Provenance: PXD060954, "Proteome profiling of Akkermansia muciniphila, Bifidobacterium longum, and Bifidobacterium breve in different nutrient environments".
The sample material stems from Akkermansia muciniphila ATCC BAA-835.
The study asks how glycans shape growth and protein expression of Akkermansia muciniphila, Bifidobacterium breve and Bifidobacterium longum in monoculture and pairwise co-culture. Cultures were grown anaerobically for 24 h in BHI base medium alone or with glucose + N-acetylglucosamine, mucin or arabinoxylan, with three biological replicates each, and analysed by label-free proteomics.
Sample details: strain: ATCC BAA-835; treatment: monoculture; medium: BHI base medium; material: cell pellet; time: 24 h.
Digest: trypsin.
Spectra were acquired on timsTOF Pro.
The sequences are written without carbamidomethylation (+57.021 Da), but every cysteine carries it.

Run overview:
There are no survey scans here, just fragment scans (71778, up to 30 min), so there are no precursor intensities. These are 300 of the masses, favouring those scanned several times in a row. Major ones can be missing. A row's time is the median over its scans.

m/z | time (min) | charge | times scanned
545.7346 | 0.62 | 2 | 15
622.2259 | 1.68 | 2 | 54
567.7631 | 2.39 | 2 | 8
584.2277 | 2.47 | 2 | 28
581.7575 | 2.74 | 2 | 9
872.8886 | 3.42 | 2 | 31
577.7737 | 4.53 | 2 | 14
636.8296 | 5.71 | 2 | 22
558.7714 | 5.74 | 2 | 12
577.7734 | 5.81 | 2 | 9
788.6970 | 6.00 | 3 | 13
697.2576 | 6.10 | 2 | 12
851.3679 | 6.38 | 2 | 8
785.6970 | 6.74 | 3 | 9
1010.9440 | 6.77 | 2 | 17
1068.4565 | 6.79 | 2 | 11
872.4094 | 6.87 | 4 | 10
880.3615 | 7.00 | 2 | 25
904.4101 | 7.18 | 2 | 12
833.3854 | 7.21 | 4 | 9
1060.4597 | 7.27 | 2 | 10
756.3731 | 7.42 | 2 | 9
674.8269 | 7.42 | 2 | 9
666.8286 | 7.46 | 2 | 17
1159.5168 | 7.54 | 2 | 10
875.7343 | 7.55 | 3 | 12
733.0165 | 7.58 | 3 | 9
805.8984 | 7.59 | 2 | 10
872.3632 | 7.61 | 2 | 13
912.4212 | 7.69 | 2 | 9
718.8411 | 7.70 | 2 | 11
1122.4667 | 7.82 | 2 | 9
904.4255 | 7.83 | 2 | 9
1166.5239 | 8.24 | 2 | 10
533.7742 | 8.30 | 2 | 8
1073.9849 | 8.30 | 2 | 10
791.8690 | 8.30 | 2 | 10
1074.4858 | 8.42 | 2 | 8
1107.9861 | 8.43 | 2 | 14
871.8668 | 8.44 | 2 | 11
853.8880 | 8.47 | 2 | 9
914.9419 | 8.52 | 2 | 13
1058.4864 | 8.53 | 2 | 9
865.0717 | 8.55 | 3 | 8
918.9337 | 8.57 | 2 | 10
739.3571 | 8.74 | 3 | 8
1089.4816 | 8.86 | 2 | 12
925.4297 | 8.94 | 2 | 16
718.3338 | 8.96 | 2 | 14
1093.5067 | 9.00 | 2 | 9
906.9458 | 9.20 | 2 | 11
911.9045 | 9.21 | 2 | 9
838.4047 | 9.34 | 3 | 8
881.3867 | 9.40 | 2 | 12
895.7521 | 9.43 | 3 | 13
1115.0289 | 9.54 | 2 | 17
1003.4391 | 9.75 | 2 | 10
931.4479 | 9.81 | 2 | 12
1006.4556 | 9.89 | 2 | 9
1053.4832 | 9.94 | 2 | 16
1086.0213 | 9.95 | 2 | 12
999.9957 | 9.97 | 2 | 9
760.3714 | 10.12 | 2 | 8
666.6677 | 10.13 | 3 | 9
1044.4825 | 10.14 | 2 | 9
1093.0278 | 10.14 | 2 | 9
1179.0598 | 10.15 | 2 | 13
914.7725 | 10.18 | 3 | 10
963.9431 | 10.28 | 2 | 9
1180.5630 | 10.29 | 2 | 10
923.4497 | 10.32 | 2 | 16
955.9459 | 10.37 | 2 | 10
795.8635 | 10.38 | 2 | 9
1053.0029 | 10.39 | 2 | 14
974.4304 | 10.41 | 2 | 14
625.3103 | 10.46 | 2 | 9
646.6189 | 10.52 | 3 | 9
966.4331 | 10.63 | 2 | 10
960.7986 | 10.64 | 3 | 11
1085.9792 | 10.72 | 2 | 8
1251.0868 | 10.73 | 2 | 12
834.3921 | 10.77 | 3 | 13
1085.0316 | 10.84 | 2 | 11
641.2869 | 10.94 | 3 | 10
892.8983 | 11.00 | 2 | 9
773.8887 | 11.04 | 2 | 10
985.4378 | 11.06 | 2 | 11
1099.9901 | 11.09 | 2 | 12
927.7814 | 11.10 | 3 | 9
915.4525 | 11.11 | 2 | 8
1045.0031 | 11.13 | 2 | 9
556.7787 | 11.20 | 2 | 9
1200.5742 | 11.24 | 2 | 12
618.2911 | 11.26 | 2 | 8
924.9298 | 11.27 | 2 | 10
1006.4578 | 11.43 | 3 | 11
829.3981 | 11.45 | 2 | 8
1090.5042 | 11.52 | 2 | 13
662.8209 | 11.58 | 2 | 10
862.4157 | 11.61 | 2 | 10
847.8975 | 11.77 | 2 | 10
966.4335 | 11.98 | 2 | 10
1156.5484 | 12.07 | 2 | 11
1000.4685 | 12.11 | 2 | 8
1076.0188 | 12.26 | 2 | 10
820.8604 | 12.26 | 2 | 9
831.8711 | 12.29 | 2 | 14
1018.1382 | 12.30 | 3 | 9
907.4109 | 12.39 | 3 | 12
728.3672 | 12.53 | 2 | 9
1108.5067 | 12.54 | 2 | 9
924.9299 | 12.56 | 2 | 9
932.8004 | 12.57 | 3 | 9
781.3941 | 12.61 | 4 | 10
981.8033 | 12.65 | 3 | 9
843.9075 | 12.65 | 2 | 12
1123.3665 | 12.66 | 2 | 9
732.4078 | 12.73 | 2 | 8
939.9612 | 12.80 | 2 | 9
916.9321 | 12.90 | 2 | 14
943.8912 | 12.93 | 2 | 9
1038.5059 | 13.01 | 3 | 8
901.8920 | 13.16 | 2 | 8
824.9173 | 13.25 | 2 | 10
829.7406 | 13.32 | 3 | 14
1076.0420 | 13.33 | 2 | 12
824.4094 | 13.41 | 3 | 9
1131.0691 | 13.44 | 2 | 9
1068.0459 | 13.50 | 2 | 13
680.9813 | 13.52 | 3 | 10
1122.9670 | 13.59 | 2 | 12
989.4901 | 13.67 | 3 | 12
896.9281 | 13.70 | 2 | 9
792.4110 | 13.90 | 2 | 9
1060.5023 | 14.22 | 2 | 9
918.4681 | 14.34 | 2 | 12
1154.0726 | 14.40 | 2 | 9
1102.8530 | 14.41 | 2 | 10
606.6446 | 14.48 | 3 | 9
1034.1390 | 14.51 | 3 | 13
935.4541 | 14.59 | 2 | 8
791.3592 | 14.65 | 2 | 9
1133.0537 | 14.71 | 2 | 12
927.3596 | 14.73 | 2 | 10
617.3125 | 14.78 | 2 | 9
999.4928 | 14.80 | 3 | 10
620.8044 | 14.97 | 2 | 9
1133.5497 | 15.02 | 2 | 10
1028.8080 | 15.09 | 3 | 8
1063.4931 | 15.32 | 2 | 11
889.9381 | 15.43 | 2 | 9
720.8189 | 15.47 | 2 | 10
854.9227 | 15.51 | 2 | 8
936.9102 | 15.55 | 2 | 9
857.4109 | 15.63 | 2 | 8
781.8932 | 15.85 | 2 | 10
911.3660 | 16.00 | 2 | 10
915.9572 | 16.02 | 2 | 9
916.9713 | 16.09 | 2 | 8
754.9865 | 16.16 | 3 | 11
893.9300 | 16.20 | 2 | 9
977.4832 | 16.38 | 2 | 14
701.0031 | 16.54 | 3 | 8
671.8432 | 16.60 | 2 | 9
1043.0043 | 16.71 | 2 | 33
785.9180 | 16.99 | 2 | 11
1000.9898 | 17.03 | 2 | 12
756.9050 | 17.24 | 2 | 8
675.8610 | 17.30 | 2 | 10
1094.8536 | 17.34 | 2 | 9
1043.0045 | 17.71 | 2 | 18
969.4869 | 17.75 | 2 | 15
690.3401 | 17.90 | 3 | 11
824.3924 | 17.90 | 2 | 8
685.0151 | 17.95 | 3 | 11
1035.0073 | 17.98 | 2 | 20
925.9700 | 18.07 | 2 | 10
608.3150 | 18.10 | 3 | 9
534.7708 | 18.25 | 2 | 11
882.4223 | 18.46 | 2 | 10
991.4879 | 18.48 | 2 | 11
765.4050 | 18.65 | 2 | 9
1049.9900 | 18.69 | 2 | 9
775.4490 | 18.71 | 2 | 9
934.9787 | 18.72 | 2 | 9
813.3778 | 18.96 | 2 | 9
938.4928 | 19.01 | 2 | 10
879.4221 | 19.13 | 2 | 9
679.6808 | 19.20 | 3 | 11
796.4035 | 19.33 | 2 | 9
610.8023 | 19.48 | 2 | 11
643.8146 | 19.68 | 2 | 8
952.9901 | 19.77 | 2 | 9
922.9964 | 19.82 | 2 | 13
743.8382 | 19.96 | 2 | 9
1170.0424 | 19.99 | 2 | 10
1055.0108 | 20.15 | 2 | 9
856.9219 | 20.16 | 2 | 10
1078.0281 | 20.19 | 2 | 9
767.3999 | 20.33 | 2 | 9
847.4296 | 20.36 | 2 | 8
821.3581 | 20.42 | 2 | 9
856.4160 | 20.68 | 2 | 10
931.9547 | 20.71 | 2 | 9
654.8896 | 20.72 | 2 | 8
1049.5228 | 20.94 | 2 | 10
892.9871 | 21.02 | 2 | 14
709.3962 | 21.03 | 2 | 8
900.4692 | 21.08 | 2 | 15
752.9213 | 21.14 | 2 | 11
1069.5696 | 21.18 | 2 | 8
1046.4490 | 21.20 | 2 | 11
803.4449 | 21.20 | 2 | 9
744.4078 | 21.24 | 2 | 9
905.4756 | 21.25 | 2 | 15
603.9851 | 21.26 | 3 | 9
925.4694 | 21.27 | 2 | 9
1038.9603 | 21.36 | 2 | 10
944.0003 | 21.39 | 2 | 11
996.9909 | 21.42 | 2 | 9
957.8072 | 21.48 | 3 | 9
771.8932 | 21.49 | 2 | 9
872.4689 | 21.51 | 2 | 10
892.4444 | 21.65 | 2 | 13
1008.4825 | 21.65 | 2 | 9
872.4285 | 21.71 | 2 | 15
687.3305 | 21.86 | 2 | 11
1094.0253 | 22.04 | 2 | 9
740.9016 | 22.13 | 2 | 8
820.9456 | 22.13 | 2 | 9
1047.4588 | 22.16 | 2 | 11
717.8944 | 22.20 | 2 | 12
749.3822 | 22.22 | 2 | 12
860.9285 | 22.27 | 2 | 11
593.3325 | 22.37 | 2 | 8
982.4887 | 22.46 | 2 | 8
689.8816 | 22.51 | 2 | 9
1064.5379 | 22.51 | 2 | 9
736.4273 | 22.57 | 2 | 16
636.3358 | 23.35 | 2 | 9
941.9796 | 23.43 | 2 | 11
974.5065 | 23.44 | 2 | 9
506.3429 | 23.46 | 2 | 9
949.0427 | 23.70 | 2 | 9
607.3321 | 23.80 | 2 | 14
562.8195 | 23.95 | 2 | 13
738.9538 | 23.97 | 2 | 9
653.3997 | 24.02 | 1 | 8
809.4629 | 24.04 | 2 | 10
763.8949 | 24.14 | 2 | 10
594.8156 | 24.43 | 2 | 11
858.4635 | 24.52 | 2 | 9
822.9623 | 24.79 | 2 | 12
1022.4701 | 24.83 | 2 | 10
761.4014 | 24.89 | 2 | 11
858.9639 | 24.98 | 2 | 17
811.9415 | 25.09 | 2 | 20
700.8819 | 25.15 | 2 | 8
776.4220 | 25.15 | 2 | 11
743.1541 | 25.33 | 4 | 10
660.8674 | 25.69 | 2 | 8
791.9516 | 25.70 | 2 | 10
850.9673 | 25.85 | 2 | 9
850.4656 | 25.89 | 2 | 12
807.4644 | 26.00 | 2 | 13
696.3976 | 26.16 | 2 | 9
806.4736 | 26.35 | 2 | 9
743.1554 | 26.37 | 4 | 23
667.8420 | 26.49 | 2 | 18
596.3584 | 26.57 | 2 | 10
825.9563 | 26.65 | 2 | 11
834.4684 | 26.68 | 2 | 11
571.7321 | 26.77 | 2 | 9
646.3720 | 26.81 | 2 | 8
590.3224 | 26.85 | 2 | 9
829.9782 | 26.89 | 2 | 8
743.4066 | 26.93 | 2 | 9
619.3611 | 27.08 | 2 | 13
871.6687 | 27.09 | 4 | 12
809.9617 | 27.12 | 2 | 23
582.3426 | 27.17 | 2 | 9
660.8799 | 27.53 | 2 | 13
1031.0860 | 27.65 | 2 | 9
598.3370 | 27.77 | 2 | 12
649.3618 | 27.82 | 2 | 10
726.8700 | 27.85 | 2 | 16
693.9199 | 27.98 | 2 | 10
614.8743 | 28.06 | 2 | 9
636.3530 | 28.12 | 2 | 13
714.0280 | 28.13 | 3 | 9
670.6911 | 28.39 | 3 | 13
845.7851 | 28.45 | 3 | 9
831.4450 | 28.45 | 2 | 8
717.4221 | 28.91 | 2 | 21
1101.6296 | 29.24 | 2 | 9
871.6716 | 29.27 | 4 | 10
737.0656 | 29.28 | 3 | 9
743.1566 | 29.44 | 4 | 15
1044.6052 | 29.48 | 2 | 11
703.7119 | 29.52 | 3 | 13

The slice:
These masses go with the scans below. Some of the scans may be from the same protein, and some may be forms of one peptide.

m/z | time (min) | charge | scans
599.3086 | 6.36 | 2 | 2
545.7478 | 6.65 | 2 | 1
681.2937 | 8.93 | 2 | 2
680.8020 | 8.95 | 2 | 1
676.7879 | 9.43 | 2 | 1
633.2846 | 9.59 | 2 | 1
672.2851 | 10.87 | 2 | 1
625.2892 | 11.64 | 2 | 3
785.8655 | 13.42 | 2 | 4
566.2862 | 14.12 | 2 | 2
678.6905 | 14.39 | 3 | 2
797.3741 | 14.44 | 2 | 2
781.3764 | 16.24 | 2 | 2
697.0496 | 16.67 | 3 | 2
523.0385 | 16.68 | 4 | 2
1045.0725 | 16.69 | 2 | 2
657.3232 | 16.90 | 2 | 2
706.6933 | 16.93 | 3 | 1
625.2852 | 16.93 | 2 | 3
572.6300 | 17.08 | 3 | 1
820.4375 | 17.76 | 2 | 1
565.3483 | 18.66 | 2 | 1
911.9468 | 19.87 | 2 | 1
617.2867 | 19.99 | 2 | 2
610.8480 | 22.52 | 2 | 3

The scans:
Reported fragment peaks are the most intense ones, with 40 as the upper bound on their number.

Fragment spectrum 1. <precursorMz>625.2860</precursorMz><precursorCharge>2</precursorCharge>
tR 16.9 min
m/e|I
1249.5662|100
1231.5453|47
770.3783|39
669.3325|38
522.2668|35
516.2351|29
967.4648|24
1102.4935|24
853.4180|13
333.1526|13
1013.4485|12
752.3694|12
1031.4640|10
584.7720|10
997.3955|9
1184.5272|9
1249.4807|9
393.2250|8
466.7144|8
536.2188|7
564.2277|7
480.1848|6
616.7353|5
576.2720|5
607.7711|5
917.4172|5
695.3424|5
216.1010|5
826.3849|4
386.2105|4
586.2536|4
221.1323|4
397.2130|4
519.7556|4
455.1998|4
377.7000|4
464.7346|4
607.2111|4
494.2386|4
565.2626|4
Assignment: FANM(ox)TFEAFR
ID confidence: firm, 99%
Annotation: 333.15 (b3) | 393.23 (y3) | 480.18 (b4) | 516.24 (y8(2+)) | 522.27 (y4) | 669.33 (y5) | 752.37 (y6-18) | 770.38 (y6) | 853.42 (y7-64) | 917.42 (y7) | 967.46 (y8-64) | 1013.45 (y8-18) | 1031.46 (y8) | 1102.49 (y9) | 1249.57 (prec)

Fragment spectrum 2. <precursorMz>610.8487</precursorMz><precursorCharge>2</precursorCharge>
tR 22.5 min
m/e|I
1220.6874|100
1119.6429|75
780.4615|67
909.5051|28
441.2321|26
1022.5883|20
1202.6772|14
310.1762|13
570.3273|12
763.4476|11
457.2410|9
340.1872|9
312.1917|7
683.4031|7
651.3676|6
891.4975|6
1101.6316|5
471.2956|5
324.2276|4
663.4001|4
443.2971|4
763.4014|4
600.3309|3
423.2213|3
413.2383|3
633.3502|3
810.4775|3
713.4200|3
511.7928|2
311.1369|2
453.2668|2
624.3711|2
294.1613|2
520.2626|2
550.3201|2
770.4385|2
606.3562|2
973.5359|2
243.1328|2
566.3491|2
Assignment: TPLEPLLFYK
ID confidence: firm, 99%
Annotation: 243.13 (int. LE) | 310.18 (y2) | 311.14 (int. FY) | 312.19 (b3) | 324.23 (int. PLL) | 340.19 (int. PLE) | 413.24 (a4) | 423.22 (b4-18) | 441.23 (b4) | 453.27 (int. LEPL) | 457.24 (y3) | 471.30 (int. PLLF) | 511.79 (y8(2+)) | 550.32 (int. PLEPL) | 570.33 (y4) | 633.35 (b6-18) | 651.37 (b6) | 663.40 (int. PLEPLL) | 683.40 (y5) | 763.45 (y6-17) | 780.46 (y6) | 891.50 (y7-18) | 909.51 (y7) | 1022.59 (y8) | 1101.63 (y9-18) | 1119.64 (y9) | 1220.69 (prec)

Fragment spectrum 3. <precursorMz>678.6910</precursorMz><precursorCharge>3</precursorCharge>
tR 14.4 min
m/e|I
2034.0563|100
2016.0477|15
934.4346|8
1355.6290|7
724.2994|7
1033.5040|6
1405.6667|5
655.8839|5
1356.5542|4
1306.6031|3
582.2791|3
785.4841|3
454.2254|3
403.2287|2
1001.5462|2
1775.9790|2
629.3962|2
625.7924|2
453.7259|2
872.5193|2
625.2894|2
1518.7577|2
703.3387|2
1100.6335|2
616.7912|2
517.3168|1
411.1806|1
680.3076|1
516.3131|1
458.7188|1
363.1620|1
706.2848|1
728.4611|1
Assignment: EEGDRHPIVESGVLIGAGAK
ID confidence: firm, 99%
Annotation: 403.23 (y5) | 411.18 (b7(2+)) | 458.72 (b8-18(2+)) | 516.31 (y6) | 625.29 (b11(2+)) | 625.79 (b11(2+) isotope) | 629.40 (y7) | 655.88 (y14(2+)) | 703.34 (b13(2+)) | 706.28 (b6-18) | 724.30 (b6) | 728.46 (y8) | 785.48 (y9) | 872.52 (y10) | 934.43 (b8) | 1001.55 (y11) | 1033.50 (b9) | 1100.63 (y12) | 1306.60 (b12) | 1405.67 (b13) | 1518.76 (b14) | 1775.98 (y18) | 2034.06 (prec)

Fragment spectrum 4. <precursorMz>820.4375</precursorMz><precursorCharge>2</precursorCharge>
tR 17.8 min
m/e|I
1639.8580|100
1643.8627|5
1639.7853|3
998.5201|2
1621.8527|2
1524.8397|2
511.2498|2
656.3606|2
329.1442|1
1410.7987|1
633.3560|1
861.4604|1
Assignment: DNVSILHEVTLGGTGK
ID confidence: good, 90%
Annotation: 329.14 (b3) | 511.25 (b5-18) | 633.36 (y7) | 656.36 (y13(2+)) | 861.46 (y9) | 998.52 (y10) | 1410.80 (y14) | 1524.84 (y15) | 1639.86 (prec)

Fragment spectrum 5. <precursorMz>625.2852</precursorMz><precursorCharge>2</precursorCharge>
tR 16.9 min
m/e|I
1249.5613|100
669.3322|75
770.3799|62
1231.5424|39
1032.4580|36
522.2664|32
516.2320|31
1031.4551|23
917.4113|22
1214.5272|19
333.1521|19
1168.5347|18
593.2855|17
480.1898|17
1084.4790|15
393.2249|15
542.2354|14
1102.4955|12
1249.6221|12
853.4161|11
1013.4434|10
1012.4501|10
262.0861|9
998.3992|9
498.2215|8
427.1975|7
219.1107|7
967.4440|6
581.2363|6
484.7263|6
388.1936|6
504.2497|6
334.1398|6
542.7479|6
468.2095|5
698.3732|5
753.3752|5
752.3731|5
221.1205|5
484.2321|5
The same precursor as scan 1 and at about the same time. Recurring here: scan 1's y3, y4, y5, y6, y7, y8, y8(2+) and y9.
Assignment: FANM(ox)TFEAFR
ID confidence: firm, 99%
Annotation: 219.11 (b2) | 262.09 (int. NM(ox)) | 333.15 (b3) | 393.22 (y3) | 480.19 (b4) | 484.23 (y8-64(2+)) | 504.25 (y4-18) | 516.23 (y8(2+)) | 522.27 (y4) | 542.75 (y9-18(2+)) | 581.24 (b5) | 593.29 (prec-64(2+)) | 669.33 (y5) | 752.37 (y6-18) | 770.38 (y6) | 853.42 (y7-64) | 917.41 (y7) | 1013.44 (y8-18) | 1031.46 (y8) | 1084.48 (y9-18) | 1102.50 (y9) | 1249.56 (prec)

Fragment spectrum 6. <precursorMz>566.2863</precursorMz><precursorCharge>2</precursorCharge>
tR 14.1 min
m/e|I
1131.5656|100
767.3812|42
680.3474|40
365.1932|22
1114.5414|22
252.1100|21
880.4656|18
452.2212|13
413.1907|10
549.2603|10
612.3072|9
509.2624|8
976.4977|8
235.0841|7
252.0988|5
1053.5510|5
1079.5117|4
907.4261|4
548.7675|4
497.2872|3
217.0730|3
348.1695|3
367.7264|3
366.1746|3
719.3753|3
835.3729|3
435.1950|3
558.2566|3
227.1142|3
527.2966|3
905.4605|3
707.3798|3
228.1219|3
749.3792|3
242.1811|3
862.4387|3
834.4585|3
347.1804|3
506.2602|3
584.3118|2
Assignment: NHLSPGLWAH
ID confidence: firm, 99%
Annotation: 227.11 (y2) | 235.08 (b2-17) | 252.11 (b2) | 347.18 (b3-18) | 348.17 (b3-17) | 365.19 (b3) | 413.19 (y3) | 435.20 (b4-17) | 452.22 (b4) | 509.26 (y9(2+)) | 680.35 (y6) | 719.38 (b7) | 749.38 (y7-18) | 767.38 (y7) | 880.47 (y8) | 905.46 (b8) | 976.50 (b9) | 1131.57 (prec)

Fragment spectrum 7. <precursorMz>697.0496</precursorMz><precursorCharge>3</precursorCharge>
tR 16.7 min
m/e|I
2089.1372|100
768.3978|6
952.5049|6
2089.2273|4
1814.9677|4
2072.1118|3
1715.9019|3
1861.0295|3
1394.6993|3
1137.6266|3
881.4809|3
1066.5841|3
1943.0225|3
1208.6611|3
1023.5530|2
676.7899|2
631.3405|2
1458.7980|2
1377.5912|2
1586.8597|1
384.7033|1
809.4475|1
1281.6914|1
Assignment: VELRPVDSGLAALHQEVQK
ID confidence: firm, 99%
Annotation: 384.70 (y6(2+)) | 631.34 (y5) | 768.40 (y6) | 809.45 (b7) | 881.48 (y7) | 1023.55 (y9) | 1066.58 (b10) | 1137.63 (b11) | 1208.66 (b12) | 1458.80 (b14) | 1586.86 (b15) | 1715.90 (b16) | 1814.97 (b17) | 1861.03 (y17) | 1943.02 (b18) | 2089.14 (prec)

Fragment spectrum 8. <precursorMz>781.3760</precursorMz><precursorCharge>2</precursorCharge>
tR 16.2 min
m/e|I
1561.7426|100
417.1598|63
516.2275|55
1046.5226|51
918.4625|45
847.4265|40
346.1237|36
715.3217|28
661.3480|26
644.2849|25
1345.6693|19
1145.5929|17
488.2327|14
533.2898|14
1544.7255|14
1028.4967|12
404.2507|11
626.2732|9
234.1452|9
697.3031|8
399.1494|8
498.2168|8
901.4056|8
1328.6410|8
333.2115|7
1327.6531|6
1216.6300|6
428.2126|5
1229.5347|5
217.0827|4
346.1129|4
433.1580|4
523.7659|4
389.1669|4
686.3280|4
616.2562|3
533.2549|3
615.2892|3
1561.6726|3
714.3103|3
Assignment: SEEAVQAWQEAVSK
ID confidence: firm, 99%
Annotation: 217.08 (b2) | 234.15 (y2) | 333.21 (y3) | 346.12 (b3) | 389.17 (a4) | 399.15 (b4-18) | 404.25 (y4) | 417.16 (b4) | 428.21 (int. EAVQ) | 488.23 (a5) | 498.22 (b5-18) | 516.23 (b5) | 523.77 (y9(2+)) | 533.29 (y5) | 626.27 (b6-18) | 644.28 (b6) | 661.35 (y6) | 715.32 (b7) | 847.43 (y7) | 901.41 (b8) | 918.46 (y8) | 1046.52 (y9) | 1145.59 (y10) | 1216.63 (y11) | 1229.53 (b11) | 1327.65 (y12-18) | 1328.64 (y12-17) | 1345.67 (y12) | 1561.74 (prec)

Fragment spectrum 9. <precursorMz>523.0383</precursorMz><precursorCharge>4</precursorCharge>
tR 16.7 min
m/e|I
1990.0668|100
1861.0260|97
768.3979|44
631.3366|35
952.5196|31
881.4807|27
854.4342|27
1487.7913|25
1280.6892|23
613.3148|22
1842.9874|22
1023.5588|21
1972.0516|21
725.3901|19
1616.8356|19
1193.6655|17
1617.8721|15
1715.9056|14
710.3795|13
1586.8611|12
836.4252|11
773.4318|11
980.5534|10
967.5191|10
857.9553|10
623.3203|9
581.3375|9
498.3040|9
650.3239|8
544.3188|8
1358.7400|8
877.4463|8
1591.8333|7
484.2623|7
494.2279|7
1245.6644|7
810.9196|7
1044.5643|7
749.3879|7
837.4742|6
Same neutral mass as scan 7, in a different charge state and at about the same time. Recurring here: scan 7's b15, b16, y5, y6, y7, y9 and y17.
Assignment: VELRPVDSGLAALHQEVQK
ID confidence: firm, 98%
Annotation: 498.30 (b4) | 631.34 (y5) | 768.40 (y6) | 881.48 (y7) | 952.52 (y8) | 1023.56 (y9) | 1193.67 (y11) | 1280.69 (y12) | 1586.86 (b15) | 1591.83 (y15) | 1715.91 (b16) | 1861.03 (y17) | 1972.05 (y18-18) | 1990.07 (y18)

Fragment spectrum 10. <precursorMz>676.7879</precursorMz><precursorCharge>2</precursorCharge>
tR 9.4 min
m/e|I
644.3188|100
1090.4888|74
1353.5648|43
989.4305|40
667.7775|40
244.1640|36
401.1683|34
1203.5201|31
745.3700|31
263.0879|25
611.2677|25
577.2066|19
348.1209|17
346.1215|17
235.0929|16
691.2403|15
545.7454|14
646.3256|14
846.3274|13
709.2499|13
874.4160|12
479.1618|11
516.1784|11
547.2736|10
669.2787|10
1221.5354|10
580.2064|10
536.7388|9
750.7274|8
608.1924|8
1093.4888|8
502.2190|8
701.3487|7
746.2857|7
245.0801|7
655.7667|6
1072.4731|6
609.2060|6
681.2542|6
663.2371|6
Assignment: MMTDETPSTDPK
ID confidence: firm, 99%
Annotation: 235.09 (a2) | 244.16 (y2) | 245.08 (b2-18) | 263.09 (b2) | 346.12 (b3-18) | 348.12 (int. MTD) | 401.17 (int. PSTD) | 479.16 (b4) | 536.74 (y10-18(2+)) | 545.75 (y10(2+)) | 547.27 (y5) | 611.27 (y11(2+)) | 644.32 (y6) | 667.78 (prec-18(2+)) | 681.25 (a6) | 691.24 (b6-18) | 709.25 (b6) | 745.37 (y7) | 874.42 (y8) | 989.43 (y9) | 1072.47 (y10-18) | 1090.49 (y10) | 1203.52 (y11-18) | 1221.54 (y11)

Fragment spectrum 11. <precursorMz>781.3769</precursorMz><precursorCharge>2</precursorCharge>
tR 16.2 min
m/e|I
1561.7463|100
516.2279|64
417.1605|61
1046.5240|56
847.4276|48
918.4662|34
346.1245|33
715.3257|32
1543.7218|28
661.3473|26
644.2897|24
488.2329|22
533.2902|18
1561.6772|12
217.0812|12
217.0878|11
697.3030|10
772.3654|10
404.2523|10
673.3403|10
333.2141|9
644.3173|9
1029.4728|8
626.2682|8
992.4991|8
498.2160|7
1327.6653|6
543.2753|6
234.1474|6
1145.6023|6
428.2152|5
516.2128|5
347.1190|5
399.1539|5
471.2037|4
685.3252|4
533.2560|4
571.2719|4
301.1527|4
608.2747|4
The same precursor as scan 8 and at about the same time. Shared peaks include that scan's y3, y4, y5, y6, y7, y8, y9 and y10.
Assignment: SEEAVQAWQEAVSK
ID confidence: firm, 99%
Annotation: 217.08 (b2) | 234.15 (y2) | 333.21 (y3) | 346.12 (b3) | 399.15 (b4-18) | 404.25 (y4) | 417.16 (b4) | 428.22 (int. EAVQ) | 488.23 (a5) | 498.22 (b5-18) | 516.23 (b5) | 533.29 (y5) | 626.27 (b6-18) | 644.29 (b6) | 644.32 (y6-17) | 661.35 (y6) | 673.34 (y12(2+)) | 697.30 (b7-18) | 715.33 (b7) | 772.37 (prec-18(2+)) | 847.43 (y7) | 918.47 (y8) | 1029.47 (b9) | 1046.52 (y9) | 1145.60 (y10) | 1327.67 (y12-18) | 1561.75 (prec)

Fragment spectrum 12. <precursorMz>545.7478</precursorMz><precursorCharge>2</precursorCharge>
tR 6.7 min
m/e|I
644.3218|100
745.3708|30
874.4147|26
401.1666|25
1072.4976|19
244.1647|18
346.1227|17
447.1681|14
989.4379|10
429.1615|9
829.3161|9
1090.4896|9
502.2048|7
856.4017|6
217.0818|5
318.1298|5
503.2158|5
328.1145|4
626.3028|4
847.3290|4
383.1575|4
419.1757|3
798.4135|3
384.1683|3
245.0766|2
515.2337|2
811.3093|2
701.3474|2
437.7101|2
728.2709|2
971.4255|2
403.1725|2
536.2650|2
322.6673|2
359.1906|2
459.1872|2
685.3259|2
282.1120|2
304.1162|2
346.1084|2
Compared with scan 10, this peptide measures about 262.08 Da lighter. Shared peaks include that scan's y2, y6, y7, y8 and y9. Moved by the same mass: that scan's b4 to 217.08 (b2 here), b6 to 447.17 (b4 here).
Assignment: TDETPSTDPK
ID confidence: firm, 99%
Annotation: 217.08 (b2) | 244.16 (y2) | 245.08 (int. DE) | 318.13 (a3) | 322.67 (y6(2+)) | 328.11 (b3-18) | 346.12 (b3) | 359.19 (y3) | 401.17 (int. PSTD) | 419.18 (a4) | 429.16 (b4-18) | 437.71 (y8(2+)) | 447.17 (b4) | 644.32 (y6) | 745.37 (y7) | 829.32 (b8-18) | 847.33 (b8) | 856.40 (y8-18) | 874.41 (y8) | 971.43 (y9-18) | 989.44 (y9) | 1090.49 (prec)

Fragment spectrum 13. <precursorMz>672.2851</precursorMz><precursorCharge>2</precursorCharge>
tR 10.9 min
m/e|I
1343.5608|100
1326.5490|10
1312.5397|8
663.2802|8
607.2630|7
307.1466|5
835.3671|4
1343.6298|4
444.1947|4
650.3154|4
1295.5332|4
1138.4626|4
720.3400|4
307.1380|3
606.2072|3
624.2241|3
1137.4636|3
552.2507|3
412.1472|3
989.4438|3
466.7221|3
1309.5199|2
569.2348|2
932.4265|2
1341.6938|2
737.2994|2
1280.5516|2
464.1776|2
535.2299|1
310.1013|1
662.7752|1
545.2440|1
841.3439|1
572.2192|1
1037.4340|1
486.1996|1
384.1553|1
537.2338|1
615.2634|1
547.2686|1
Assignment: (pyro)-QENGPDLYHCK
ID confidence: firm, 99%
Annotation: 307.15 (y2) | 412.15 (b4) | 444.19 (y3) | 466.72 (y7(2+)) | 552.25 (y9(2+)) | 606.21 (b6-18) | 607.26 (y4) | 624.22 (b6) | 663.28 (prec-18(2+)) | 720.34 (y5) | 737.30 (b7) | 835.37 (y6) | 932.43 (y7) | 989.44 (y8) | 1037.43 (b9) | 1343.56 (prec)

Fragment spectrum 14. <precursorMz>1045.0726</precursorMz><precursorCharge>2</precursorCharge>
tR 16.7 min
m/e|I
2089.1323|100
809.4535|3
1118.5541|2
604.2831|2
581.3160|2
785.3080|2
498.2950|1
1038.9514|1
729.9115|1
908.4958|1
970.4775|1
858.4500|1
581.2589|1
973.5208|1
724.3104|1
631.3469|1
Assignment: VELRPVDSGLAALHQEVQK
ID confidence: tentative, 60%
Annotation: 498.30 (b4) | 631.35 (y5) | 729.91 (b14(2+)) | 809.45 (b7) | 858.45 (b16(2+)) | 2089.13 (prec)

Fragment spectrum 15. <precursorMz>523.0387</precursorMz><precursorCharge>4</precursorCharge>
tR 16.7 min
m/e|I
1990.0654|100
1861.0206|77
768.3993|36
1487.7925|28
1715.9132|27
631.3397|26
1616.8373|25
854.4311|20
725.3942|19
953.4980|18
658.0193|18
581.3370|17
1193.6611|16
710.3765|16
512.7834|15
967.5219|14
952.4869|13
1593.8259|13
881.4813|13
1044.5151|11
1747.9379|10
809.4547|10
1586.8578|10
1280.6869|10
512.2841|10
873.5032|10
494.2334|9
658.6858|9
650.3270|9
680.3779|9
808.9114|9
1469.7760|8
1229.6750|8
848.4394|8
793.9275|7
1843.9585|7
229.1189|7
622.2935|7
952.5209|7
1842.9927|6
Same neutral mass as scan 7, at another charge and at about the same time. The peaks in common include scan 7's b7, b15, b16, y5, y6, y7 and y17.
Assignment: VELRPVDSGLAALHQEVQK
ID confidence: firm, 98%
Annotation: 229.12 (b2) | 494.23 (int. HQEV) | 512.28 (y9(2+)) | 631.34 (y5) | 768.40 (y6) | 793.93 (b15(2+)) | 809.45 (b7) | 881.48 (y7) | 952.52 (y8) | 953.50 (b9) | 1193.66 (y11) | 1280.69 (y12) | 1586.86 (b15) | 1715.91 (b16) | 1747.94 (y16) | 1842.99 (y17-18) | 1861.02 (y17) | 1990.07 (y18)

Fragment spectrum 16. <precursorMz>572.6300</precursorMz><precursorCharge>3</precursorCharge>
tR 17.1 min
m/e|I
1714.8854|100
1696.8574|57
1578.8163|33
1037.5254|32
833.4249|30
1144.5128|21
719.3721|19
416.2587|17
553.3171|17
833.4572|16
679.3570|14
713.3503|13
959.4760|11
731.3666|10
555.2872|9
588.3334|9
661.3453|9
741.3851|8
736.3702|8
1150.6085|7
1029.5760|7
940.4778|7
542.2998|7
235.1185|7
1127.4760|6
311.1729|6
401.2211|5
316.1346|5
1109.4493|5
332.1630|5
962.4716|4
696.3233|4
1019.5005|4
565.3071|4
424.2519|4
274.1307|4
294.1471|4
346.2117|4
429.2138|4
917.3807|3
Assignment: HPSMLIPNLCHGLAR
ID confidence: firm, 99%
Annotation: 235.12 (b2) | 332.16 (int. SML) | 416.26 (y4) | 429.21 (int. PSML) | 542.30 (int. PSMLI) | 553.32 (y5) | 661.35 (b6-18) | 679.36 (b6) | 696.32 (y6-17) | 713.35 (y6) | 741.39 (y13(2+)) | 940.48 (y8) | 1037.53 (y9) | 1150.61 (y10) | 1578.82 (y14)

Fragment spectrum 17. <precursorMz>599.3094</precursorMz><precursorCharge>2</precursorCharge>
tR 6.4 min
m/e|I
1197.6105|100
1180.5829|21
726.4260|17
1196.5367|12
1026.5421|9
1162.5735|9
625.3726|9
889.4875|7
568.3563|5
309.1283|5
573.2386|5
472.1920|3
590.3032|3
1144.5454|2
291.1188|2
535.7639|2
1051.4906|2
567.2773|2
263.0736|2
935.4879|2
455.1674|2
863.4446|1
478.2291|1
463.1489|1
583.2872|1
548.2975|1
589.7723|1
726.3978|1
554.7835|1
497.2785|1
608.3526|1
Assignment: GNHYTGPARPK
ID confidence: firm, 99%
Annotation: 291.12 (b3-18) | 309.13 (b3) | 455.17 (b4-17) | 472.19 (b4) | 568.36 (y5) | 573.24 (b5) | 590.30 (prec-18(2+)) | 608.35 (y6-17) | 625.37 (y6) | 726.43 (y7) | 889.49 (y8) | 1026.54 (y9) | 1051.49 (b10) | 1197.61 (prec)

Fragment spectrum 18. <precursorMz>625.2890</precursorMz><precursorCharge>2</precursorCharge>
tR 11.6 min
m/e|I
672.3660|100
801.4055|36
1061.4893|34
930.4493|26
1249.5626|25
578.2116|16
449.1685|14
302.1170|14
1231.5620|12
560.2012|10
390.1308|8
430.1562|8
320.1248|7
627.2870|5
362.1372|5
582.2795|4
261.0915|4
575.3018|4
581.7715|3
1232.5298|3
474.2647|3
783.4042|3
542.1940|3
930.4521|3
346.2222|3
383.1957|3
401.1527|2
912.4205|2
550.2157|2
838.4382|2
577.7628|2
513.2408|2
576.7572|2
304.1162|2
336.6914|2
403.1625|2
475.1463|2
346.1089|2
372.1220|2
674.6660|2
Assignment: STMEEPTEGLR
ID confidence: firm, 99%
Annotation: 261.09 (int. ME) | 302.12 (b3-18) | 320.12 (b3) | 362.14 (int. TME) | 372.12 (int. MEE-18) | 390.13 (int. MEE) | 449.17 (b4) | 474.26 (y4) | 550.22 (a5) | 560.20 (b5-18) | 578.21 (b5) | 581.77 (y10(2+)) | 672.37 (y6) | 783.40 (y7-18) | 801.41 (y7) | 930.45 (y8) | 1061.49 (y9) | 1249.56 (prec)

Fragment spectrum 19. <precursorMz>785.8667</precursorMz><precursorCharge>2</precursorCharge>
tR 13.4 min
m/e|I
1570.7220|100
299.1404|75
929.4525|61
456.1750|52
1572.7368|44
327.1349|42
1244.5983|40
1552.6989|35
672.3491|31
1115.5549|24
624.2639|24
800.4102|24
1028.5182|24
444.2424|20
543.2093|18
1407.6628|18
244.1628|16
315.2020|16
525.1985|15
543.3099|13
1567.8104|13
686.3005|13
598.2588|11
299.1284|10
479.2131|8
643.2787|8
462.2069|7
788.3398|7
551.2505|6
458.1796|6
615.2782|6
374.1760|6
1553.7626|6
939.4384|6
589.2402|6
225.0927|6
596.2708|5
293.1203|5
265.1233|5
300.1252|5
Assignment: YYESVEQEVEAPK
ID confidence: firm, 99%
Annotation: 244.16 (y2) | 299.14 (a2) | 315.20 (y3) | 327.13 (b2) | 444.24 (y4) | 456.18 (b3) | 479.21 (int. YESV) | 525.20 (b4-18) | 543.21 (b4) | 543.31 (y5) | 624.26 (b5-18) | 672.35 (y6) | 800.41 (y7) | 929.45 (y8) | 1028.52 (y9) | 1115.55 (y10) | 1244.60 (y11) | 1407.66 (y12) | 1570.72 (prec)

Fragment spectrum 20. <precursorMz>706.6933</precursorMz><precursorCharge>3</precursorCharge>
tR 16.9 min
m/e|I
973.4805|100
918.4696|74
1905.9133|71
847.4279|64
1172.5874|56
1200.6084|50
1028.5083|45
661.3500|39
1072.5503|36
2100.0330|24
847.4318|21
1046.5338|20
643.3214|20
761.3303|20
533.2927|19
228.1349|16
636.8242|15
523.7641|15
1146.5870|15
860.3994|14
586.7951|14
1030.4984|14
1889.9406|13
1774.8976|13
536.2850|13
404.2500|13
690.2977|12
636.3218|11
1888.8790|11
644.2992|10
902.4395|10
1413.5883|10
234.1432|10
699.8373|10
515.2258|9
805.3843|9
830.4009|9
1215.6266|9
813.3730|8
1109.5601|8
Compared with scan 11, the neutral mass is about 556.32 Da heavier. The peaks in common include scan 11's y2, y4, y5, y6, y7, y8 and y9. Moved by the same mass: scan 11's b3 to 902.44 (b8 here), b4 to 973.48 (b9 here), b5 to 1072.55 (b10 here), b6 to 1200.61 (b11 here).
Assignment: IVTDKSEEAVQAWQEAVSK
ID confidence: firm, 99%
Annotation: 228.13 (int. VQ) | 234.14 (y2) | 404.25 (y4) | 515.23 (int. AWQE) | 523.76 (y9(2+)) | 533.29 (y5) | 636.32 (b12(2+)) | 636.82 (b12(2+) isotope) | 661.35 (y6) | 830.40 (y7-17) | 847.43 (y7) | 902.44 (b8) | 918.47 (y8) | 973.48 (b9) | 1028.51 (y9-18) | 1046.53 (y9) | 1072.55 (b10) | 1200.61 (b11) | 1888.88 (y17-17) | 1905.91 (y17)

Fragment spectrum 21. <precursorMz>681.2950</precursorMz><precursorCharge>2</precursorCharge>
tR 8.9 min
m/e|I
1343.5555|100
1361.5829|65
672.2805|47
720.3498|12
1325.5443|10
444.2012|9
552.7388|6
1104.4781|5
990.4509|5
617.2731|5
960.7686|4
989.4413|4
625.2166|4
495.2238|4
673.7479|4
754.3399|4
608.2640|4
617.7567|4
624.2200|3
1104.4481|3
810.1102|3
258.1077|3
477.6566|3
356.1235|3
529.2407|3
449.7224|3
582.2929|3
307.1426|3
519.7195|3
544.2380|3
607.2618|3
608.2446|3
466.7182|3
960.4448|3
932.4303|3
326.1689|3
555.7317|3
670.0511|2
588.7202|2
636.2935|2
Against scan 13, the neutral mass is about 18.02 Da heavier. Shared peaks include scan 13's y2, y3, y4, y5, y7, y7(2+) and y8.
Assignment: QEN(deam)GPDLYHCK
ID confidence: firm, 99%
Annotation: 258.11 (b2) | 307.14 (y2) | 326.17 (int. PDL) | 444.20 (y3) | 466.72 (y7(2+)) | 495.22 (y8(2+)) | 519.72 (b9-17(2+)) | 529.24 (int. DLYH) | 544.24 (y9-17(2+)) | 552.74 (y9(2+)) | 607.26 (y4) | 608.24 (b10(2+)) | 608.26 (y10-18(2+)) | 617.27 (y10(2+)) | 624.22 (b6-18) | 625.22 (b6-17) | 672.28 (prec-18(2+)) | 720.35 (y5) | 932.43 (y7) | 989.44 (y8) | 990.45 (y8 isotope) | 1104.48 (y9) | 1361.58 (prec)

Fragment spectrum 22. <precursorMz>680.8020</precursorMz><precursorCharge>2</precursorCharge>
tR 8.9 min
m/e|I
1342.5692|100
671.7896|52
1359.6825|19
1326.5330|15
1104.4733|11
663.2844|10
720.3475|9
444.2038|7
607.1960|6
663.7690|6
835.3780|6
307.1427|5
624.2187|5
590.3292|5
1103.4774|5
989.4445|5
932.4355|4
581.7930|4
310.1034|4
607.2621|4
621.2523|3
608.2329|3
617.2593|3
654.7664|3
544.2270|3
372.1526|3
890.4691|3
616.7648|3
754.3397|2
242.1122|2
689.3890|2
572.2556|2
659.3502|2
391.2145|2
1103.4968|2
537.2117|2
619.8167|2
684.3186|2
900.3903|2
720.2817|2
Against scan 21, the neutral mass is about 0.99 Da lighter. Shared peaks include that scan's y2, y3, y4, y5, y7 and y8. Shifted by that mass, divided by the ion's charge: that scan's y9 to 1103.50, y10(2+) to 616.76.
Assignment: QENGPDLYHCK
ID confidence: firm, 99%
Annotation: 307.14 (y2) | 372.15 (b3) | 444.20 (y3) | 607.26 (y4) | 616.76 (y10(2+)) | 624.22 (b6-17) | 671.79 (prec-18(2+)) | 720.35 (y5) | 754.34 (b7) | 835.38 (y6) | 900.39 (b8-17) | 932.44 (y7) | 989.44 (y8) | 1103.50 (y9)

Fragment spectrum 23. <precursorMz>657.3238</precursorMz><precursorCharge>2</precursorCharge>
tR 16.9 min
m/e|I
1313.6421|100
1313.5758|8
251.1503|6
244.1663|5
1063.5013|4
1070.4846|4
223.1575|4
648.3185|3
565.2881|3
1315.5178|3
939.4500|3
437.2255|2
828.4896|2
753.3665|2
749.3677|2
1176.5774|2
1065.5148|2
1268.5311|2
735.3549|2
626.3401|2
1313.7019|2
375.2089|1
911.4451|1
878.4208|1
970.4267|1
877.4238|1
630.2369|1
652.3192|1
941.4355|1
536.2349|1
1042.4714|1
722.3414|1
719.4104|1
Assignment: HLWQSTWMPK
ID confidence: firm, 99%
Annotation: 223.16 (a2) | 244.17 (y2) | 251.15 (b2) | 375.21 (y3) | 437.23 (b3) | 565.29 (b4) | 648.32 (prec-18(2+)) | 652.32 (b5) | 735.35 (b6-18) | 749.37 (y6) | 753.37 (b6) | 877.42 (y7) | 878.42 (y7 isotope) | 939.45 (b7) | 1063.50 (y8) | 1070.48 (b8) | 1176.58 (y9) | 1313.64 (prec)

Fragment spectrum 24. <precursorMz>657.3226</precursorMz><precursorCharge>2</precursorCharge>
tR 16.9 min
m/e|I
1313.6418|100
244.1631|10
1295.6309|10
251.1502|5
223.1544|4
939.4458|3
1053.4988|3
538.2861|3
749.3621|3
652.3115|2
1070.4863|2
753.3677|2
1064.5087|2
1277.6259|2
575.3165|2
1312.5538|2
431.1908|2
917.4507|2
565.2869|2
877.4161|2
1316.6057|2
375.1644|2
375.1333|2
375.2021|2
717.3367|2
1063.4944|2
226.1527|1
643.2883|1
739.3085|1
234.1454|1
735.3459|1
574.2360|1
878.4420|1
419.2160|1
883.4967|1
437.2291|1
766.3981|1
Same precursor as scan 23 and at about the same time. The peaks in common include that scan's b6, b7, b8, y2, y3, y6, y7 and y8.
Assignment: HLWQSTWMPK
ID confidence: firm, 99%
Annotation: 223.15 (a2) | 226.15 (y2-18) | 244.16 (y2) | 251.15 (b2) | 375.16 (int. STW) | 375.20 (y3) | 419.22 (b3-18) | 437.23 (b3) | 565.29 (b4) | 652.31 (b5) | 735.35 (b6-18) | 749.36 (y6) | 753.37 (b6) | 877.42 (y7) | 939.45 (b7) | 1063.49 (y8) | 1070.49 (b8) | 1313.64 (prec)

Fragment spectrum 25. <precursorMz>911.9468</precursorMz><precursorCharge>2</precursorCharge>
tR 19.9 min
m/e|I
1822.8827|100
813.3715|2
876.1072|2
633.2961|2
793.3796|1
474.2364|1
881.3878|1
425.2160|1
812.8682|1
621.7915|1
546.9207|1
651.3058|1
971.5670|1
Assignment: VVMGSYDRYDLVFMK
ID confidence: tentative, 60%
Annotation: 425.22 (y3) | 474.24 (b5) | 812.87 (y13(2+)) | 813.37 (y13(2+) isotope) | 1822.88 (prec)

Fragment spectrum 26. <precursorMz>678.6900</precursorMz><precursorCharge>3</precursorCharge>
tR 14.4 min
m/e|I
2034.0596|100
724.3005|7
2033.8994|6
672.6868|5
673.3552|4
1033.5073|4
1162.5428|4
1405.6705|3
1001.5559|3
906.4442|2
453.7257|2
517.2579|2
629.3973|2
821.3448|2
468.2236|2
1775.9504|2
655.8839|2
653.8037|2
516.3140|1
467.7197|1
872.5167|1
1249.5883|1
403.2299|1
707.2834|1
Same precursor as scan 3 and at about the same time. Shared peaks include that scan's b13, y5, y6, y7, y10, y11, y14(2+) and y18.
Assignment: EEGDRHPIVESGVLIGAGAK
ID confidence: firm, 99%
Annotation: 403.23 (y5) | 467.72 (b8(2+)) | 516.31 (y6) | 517.26 (b9(2+)) | 629.40 (y7) | 653.80 (b12(2+)) | 655.88 (y14(2+)) | 672.69 (prec-18(3+)) | 707.28 (b6-17) | 724.30 (b6) | 821.34 (b7) | 872.52 (y10) | 1001.56 (y11) | 1033.51 (b9) | 1162.54 (b10) | 1249.59 (b11) | 1405.67 (b13) | 1775.95 (y18) | 2034.06 (prec)

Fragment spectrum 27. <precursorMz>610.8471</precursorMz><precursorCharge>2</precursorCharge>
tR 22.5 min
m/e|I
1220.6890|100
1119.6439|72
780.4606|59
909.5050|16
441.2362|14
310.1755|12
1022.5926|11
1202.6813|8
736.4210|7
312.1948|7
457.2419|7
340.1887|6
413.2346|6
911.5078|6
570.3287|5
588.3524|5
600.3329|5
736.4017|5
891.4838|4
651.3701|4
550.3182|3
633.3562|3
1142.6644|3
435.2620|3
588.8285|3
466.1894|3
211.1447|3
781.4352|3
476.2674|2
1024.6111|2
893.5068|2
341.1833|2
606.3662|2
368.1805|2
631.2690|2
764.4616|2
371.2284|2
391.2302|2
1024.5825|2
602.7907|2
The same precursor as scan 2 and at about the same time. Shared peaks include scan 2's b6, y2, y3, y4, y6, y7, y8 and y9.
Assignment: TPLEPLLFYK
ID confidence: firm, 99%
Annotation: 211.14 (int. PL) | 310.18 (y2) | 312.19 (b3) | 340.19 (int. PLE) | 441.24 (b4) | 457.24 (y3) | 570.33 (y4) | 633.36 (b6-18) | 651.37 (b6) | 764.46 (b7) | 780.46 (y6) | 891.48 (y7-18) | 893.51 (b8-18) | 909.51 (y7) | 911.51 (b8) | 1022.59 (y8) | 1119.64 (y9) | 1220.69 (prec)

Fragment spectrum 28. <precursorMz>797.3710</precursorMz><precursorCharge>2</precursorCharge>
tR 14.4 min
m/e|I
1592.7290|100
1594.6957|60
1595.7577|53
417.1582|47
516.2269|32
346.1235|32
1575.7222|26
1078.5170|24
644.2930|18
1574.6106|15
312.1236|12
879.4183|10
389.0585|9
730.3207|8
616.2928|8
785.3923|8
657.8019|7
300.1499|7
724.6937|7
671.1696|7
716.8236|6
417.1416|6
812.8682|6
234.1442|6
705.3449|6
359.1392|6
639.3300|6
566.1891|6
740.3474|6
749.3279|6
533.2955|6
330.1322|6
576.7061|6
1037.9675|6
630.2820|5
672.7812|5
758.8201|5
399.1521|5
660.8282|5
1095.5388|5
Relative to scan 11, the neutral mass is about 31.99 Da heavier. Recurring here: that scan's b3, b4, b5, b6, y2 and y5. Shifted by that mass: that scan's y7 to 879.42, y9 to 1078.52.
Assignment: SEEAVQAW(diox)QEAVSK
ID confidence: good, 85%
Annotation: 234.14 (y2) | 346.12 (b3) | 399.15 (b4-18) | 417.16 (b4) | 516.23 (b5) | 533.30 (y5) | 616.29 (y11-17(2+)) | 644.29 (b6) | 879.42 (y7) | 1078.52 (y9)

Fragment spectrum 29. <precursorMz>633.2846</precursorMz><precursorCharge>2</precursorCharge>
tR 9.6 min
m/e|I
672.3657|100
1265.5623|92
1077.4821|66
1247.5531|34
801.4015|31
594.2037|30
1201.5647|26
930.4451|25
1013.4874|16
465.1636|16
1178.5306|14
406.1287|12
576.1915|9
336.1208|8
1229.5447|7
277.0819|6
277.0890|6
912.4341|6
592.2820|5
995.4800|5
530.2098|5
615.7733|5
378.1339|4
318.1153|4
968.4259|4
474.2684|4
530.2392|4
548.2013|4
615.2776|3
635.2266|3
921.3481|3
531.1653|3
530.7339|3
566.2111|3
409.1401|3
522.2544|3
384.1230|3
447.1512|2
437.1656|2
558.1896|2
Relative to scan 18, the neutral mass is about 15.99 Da heavier. Shared peaks include that scan's y4, y6, y7 and y8. Moved by the same mass: scan 18's b3 to 336.12, b4 to 465.16, b5 to 594.20, y9 to 1077.48.
Assignment: STM(ox)EEPTEGLR
ID confidence: firm, 99%
Annotation: 277.08 (int. M(ox)E) | 318.12 (b3-18) | 336.12 (b3) | 378.13 (int. TM(ox)E) | 406.13 (int. M(ox)EE) | 437.17 (a4) | 447.15 (b4-18) | 465.16 (b4) | 474.27 (y4) | 530.21 (b5-64) | 530.24 (y9-18(2+)) | 530.73 (y9-17(2+)) | 566.21 (a5) | 576.19 (b5-18) | 594.20 (b5) | 672.37 (y6) | 801.40 (y7) | 912.43 (y8-18) | 921.35 (b8) | 930.45 (y8) | 1013.49 (y9-64) | 1077.48 (y9) | 1178.53 (y10) | 1265.56 (prec)

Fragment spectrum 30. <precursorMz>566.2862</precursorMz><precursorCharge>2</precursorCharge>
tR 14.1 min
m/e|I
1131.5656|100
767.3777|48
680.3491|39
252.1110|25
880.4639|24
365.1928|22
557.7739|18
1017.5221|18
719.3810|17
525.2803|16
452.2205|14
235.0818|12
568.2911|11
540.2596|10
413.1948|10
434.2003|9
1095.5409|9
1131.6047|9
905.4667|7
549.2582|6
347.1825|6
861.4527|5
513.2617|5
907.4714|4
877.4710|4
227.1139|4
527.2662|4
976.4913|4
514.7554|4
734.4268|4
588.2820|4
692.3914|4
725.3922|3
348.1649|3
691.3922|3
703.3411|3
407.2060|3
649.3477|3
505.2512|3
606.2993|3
Same precursor as scan 6 and at about the same time. The peaks in common include scan 6's b7, b8, b9, y2, y3, y6, y7 and y8.
Assignment: NHLSPGLWAH
ID confidence: firm, 99%
Annotation: 227.11 (y2) | 235.08 (b2-17) | 252.11 (b2) | 347.18 (b3-18) | 348.16 (b3-17) | 365.19 (b3) | 413.19 (y3) | 452.22 (b4) | 525.28 (int. PGLWA) | 557.77 (prec-17(2+)) | 588.28 (b6-18) | 606.30 (b6) | 680.35 (y6) | 719.38 (b7) | 767.38 (y7) | 877.47 (a8) | 880.46 (y8) | 905.47 (b8) | 976.49 (b9) | 1017.52 (y9) | 1131.57 (prec)

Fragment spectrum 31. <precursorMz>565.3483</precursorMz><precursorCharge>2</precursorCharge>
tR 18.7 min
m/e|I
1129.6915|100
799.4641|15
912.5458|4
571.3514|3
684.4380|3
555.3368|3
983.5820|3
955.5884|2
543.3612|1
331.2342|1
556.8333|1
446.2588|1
Assignment: RTISLLDLAK
ID confidence: firm, 99%
Annotation: 331.23 (y3) | 446.26 (y4) | 543.36 (a5) | 556.83 (prec-17(2+)) | 571.35 (b5) | 684.44 (b6) | 799.46 (b7) | 912.55 (b8) | 955.59 (a9) | 983.58 (b9) | 1129.69 (prec)

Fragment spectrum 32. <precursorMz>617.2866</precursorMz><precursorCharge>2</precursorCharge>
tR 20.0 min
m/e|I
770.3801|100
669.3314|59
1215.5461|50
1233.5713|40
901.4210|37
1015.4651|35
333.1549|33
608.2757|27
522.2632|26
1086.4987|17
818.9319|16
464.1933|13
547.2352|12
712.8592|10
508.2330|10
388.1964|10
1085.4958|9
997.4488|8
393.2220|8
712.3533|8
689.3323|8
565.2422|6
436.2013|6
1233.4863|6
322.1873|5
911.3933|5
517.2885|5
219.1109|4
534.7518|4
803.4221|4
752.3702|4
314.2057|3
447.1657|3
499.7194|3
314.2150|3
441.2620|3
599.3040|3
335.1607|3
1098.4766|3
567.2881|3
Against scan 5, this peptide measures about 16.00 Da lighter. The peaks in common include scan 5's b2, b3, y3, y4, y5 and y6. Moved by the same mass, divided by the ion's charge: scan 5's b4 to 464.19, b5 to 565.24, y7 to 901.42, y8 to 1015.47, y8(2+) to 508.23.
Assignment: FANMTFEAFR
ID confidence: firm, 99%
Annotation: 219.11 (b2) | 322.19 (y2) | 333.15 (b3) | 393.22 (y3) | 436.20 (a4) | 447.17 (b4-17) | 464.19 (b4) | 499.72 (y8-17(2+)) | 508.23 (y8(2+)) | 522.26 (y4) | 534.75 (y9-18(2+)) | 547.24 (b5-18) | 565.24 (b5) | 608.28 (prec-18(2+)) | 669.33 (y5) | 752.37 (y6-18) | 770.38 (y6) | 901.42 (y7) | 997.45 (y8-18) | 1015.47 (y8) | 1086.50 (y9) | 1233.57 (prec)

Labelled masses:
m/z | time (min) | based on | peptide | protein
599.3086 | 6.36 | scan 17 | GNHYTGPARPK | Uncharacterized protein (B2UMG6)
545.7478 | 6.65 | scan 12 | TDETPSTDPK | Uncharacterized protein (B2UMG6)
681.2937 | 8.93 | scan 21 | QEN(deam)GPDLYHCK | Uncharacterized protein (B2UMG6)
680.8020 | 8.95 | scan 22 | QENGPDLYHCK | Uncharacterized protein (B2UMG6)
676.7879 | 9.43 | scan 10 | MMTDETPSTDPK | Uncharacterized protein (B2UMG6)
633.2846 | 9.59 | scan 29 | STM(ox)EEPTEGLR | Uncharacterized protein (B2UMG6)
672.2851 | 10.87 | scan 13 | (pyro)-QENGPDLYHCK | Uncharacterized protein (B2UMG6)
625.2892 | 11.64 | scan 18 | STMEEPTEGLR | Uncharacterized protein (B2UMG6)
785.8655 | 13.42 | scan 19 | YYESVEQEVEAPK | Uncharacterized protein (B2UMG6)
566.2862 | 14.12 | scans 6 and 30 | NHLSPGLWAH | Uncharacterized protein (B2UMG6)
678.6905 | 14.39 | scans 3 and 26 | EEGDRHPIVESGVLIGAGAK | Serine acetyltransferase (B2UNZ5)
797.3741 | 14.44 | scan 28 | SEEAVQAW(diox)QEAVSK | Uncharacterized protein (B2UMG6)
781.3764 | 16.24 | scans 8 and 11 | SEEAVQAWQEAVSK | Uncharacterized protein (B2UMG6)
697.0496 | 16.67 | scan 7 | VELRPVDSGLAALHQEVQK | Uncharacterized protein (B2UMG6)
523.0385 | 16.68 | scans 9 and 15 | VELRPVDSGLAALHQEVQK | Uncharacterized protein (B2UMG6)
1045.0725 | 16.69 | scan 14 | VELRPVDSGLAALHQEVQK (uncertain) | Uncharacterized protein (B2UMG6), if the peptide is right
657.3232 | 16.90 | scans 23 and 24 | HLWQSTWMPK | Uncharacterized protein (B2UMG6)
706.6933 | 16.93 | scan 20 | IVTDKSEEAVQAWQEAVSK | Uncharacterized protein (B2UMG6)
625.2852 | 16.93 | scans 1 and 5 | FANM(ox)TFEAFR | Uncharacterized protein (B2UMG6)
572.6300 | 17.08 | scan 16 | HPSMLIPNLCHGLAR | Uncharacterized protein (B2UMG6)
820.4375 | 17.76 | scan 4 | DNVSILHEVTLGGTGK | Serine acetyltransferase (B2UNZ5)
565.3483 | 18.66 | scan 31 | RTISLLDLAK | Uncharacterized protein (B2UMG6)
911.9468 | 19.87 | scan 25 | VVMGSYDRYDLVFMK (uncertain) | Uncharacterized protein (B2UMG6), if the peptide is right
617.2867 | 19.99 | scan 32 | FANMTFEAFR | Uncharacterized protein (B2UMG6)
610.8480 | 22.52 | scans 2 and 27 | TPLEPLLFYK | Serine acetyltransferase (B2UNZ5)

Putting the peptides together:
- Scans 1, 5, 6, 7, 8, 9, 10, 11, 12, 13, 15, 16, 17, 18, 19, 20, 21, 22, 23, 24, 28, 29, 30, 31 and 32: 14 peptides of Uncharacterized protein (Amuc_1704, B2UMG6). These scans cover residues 1-12, 103-132, 135-144, 160-170, 186-208, 244-253, 256-274, 324-333, 344-358 and 368-378 of its 547 residues. Scans 14 and 25 may belong here too.
- Scans 2, 3, 4, 26 and 27: 3 peptides of Serine acetyltransferase (Amuc_0527, B2UNZ5). These scans cover residues 123-132 and 198-233 of its 288 residues.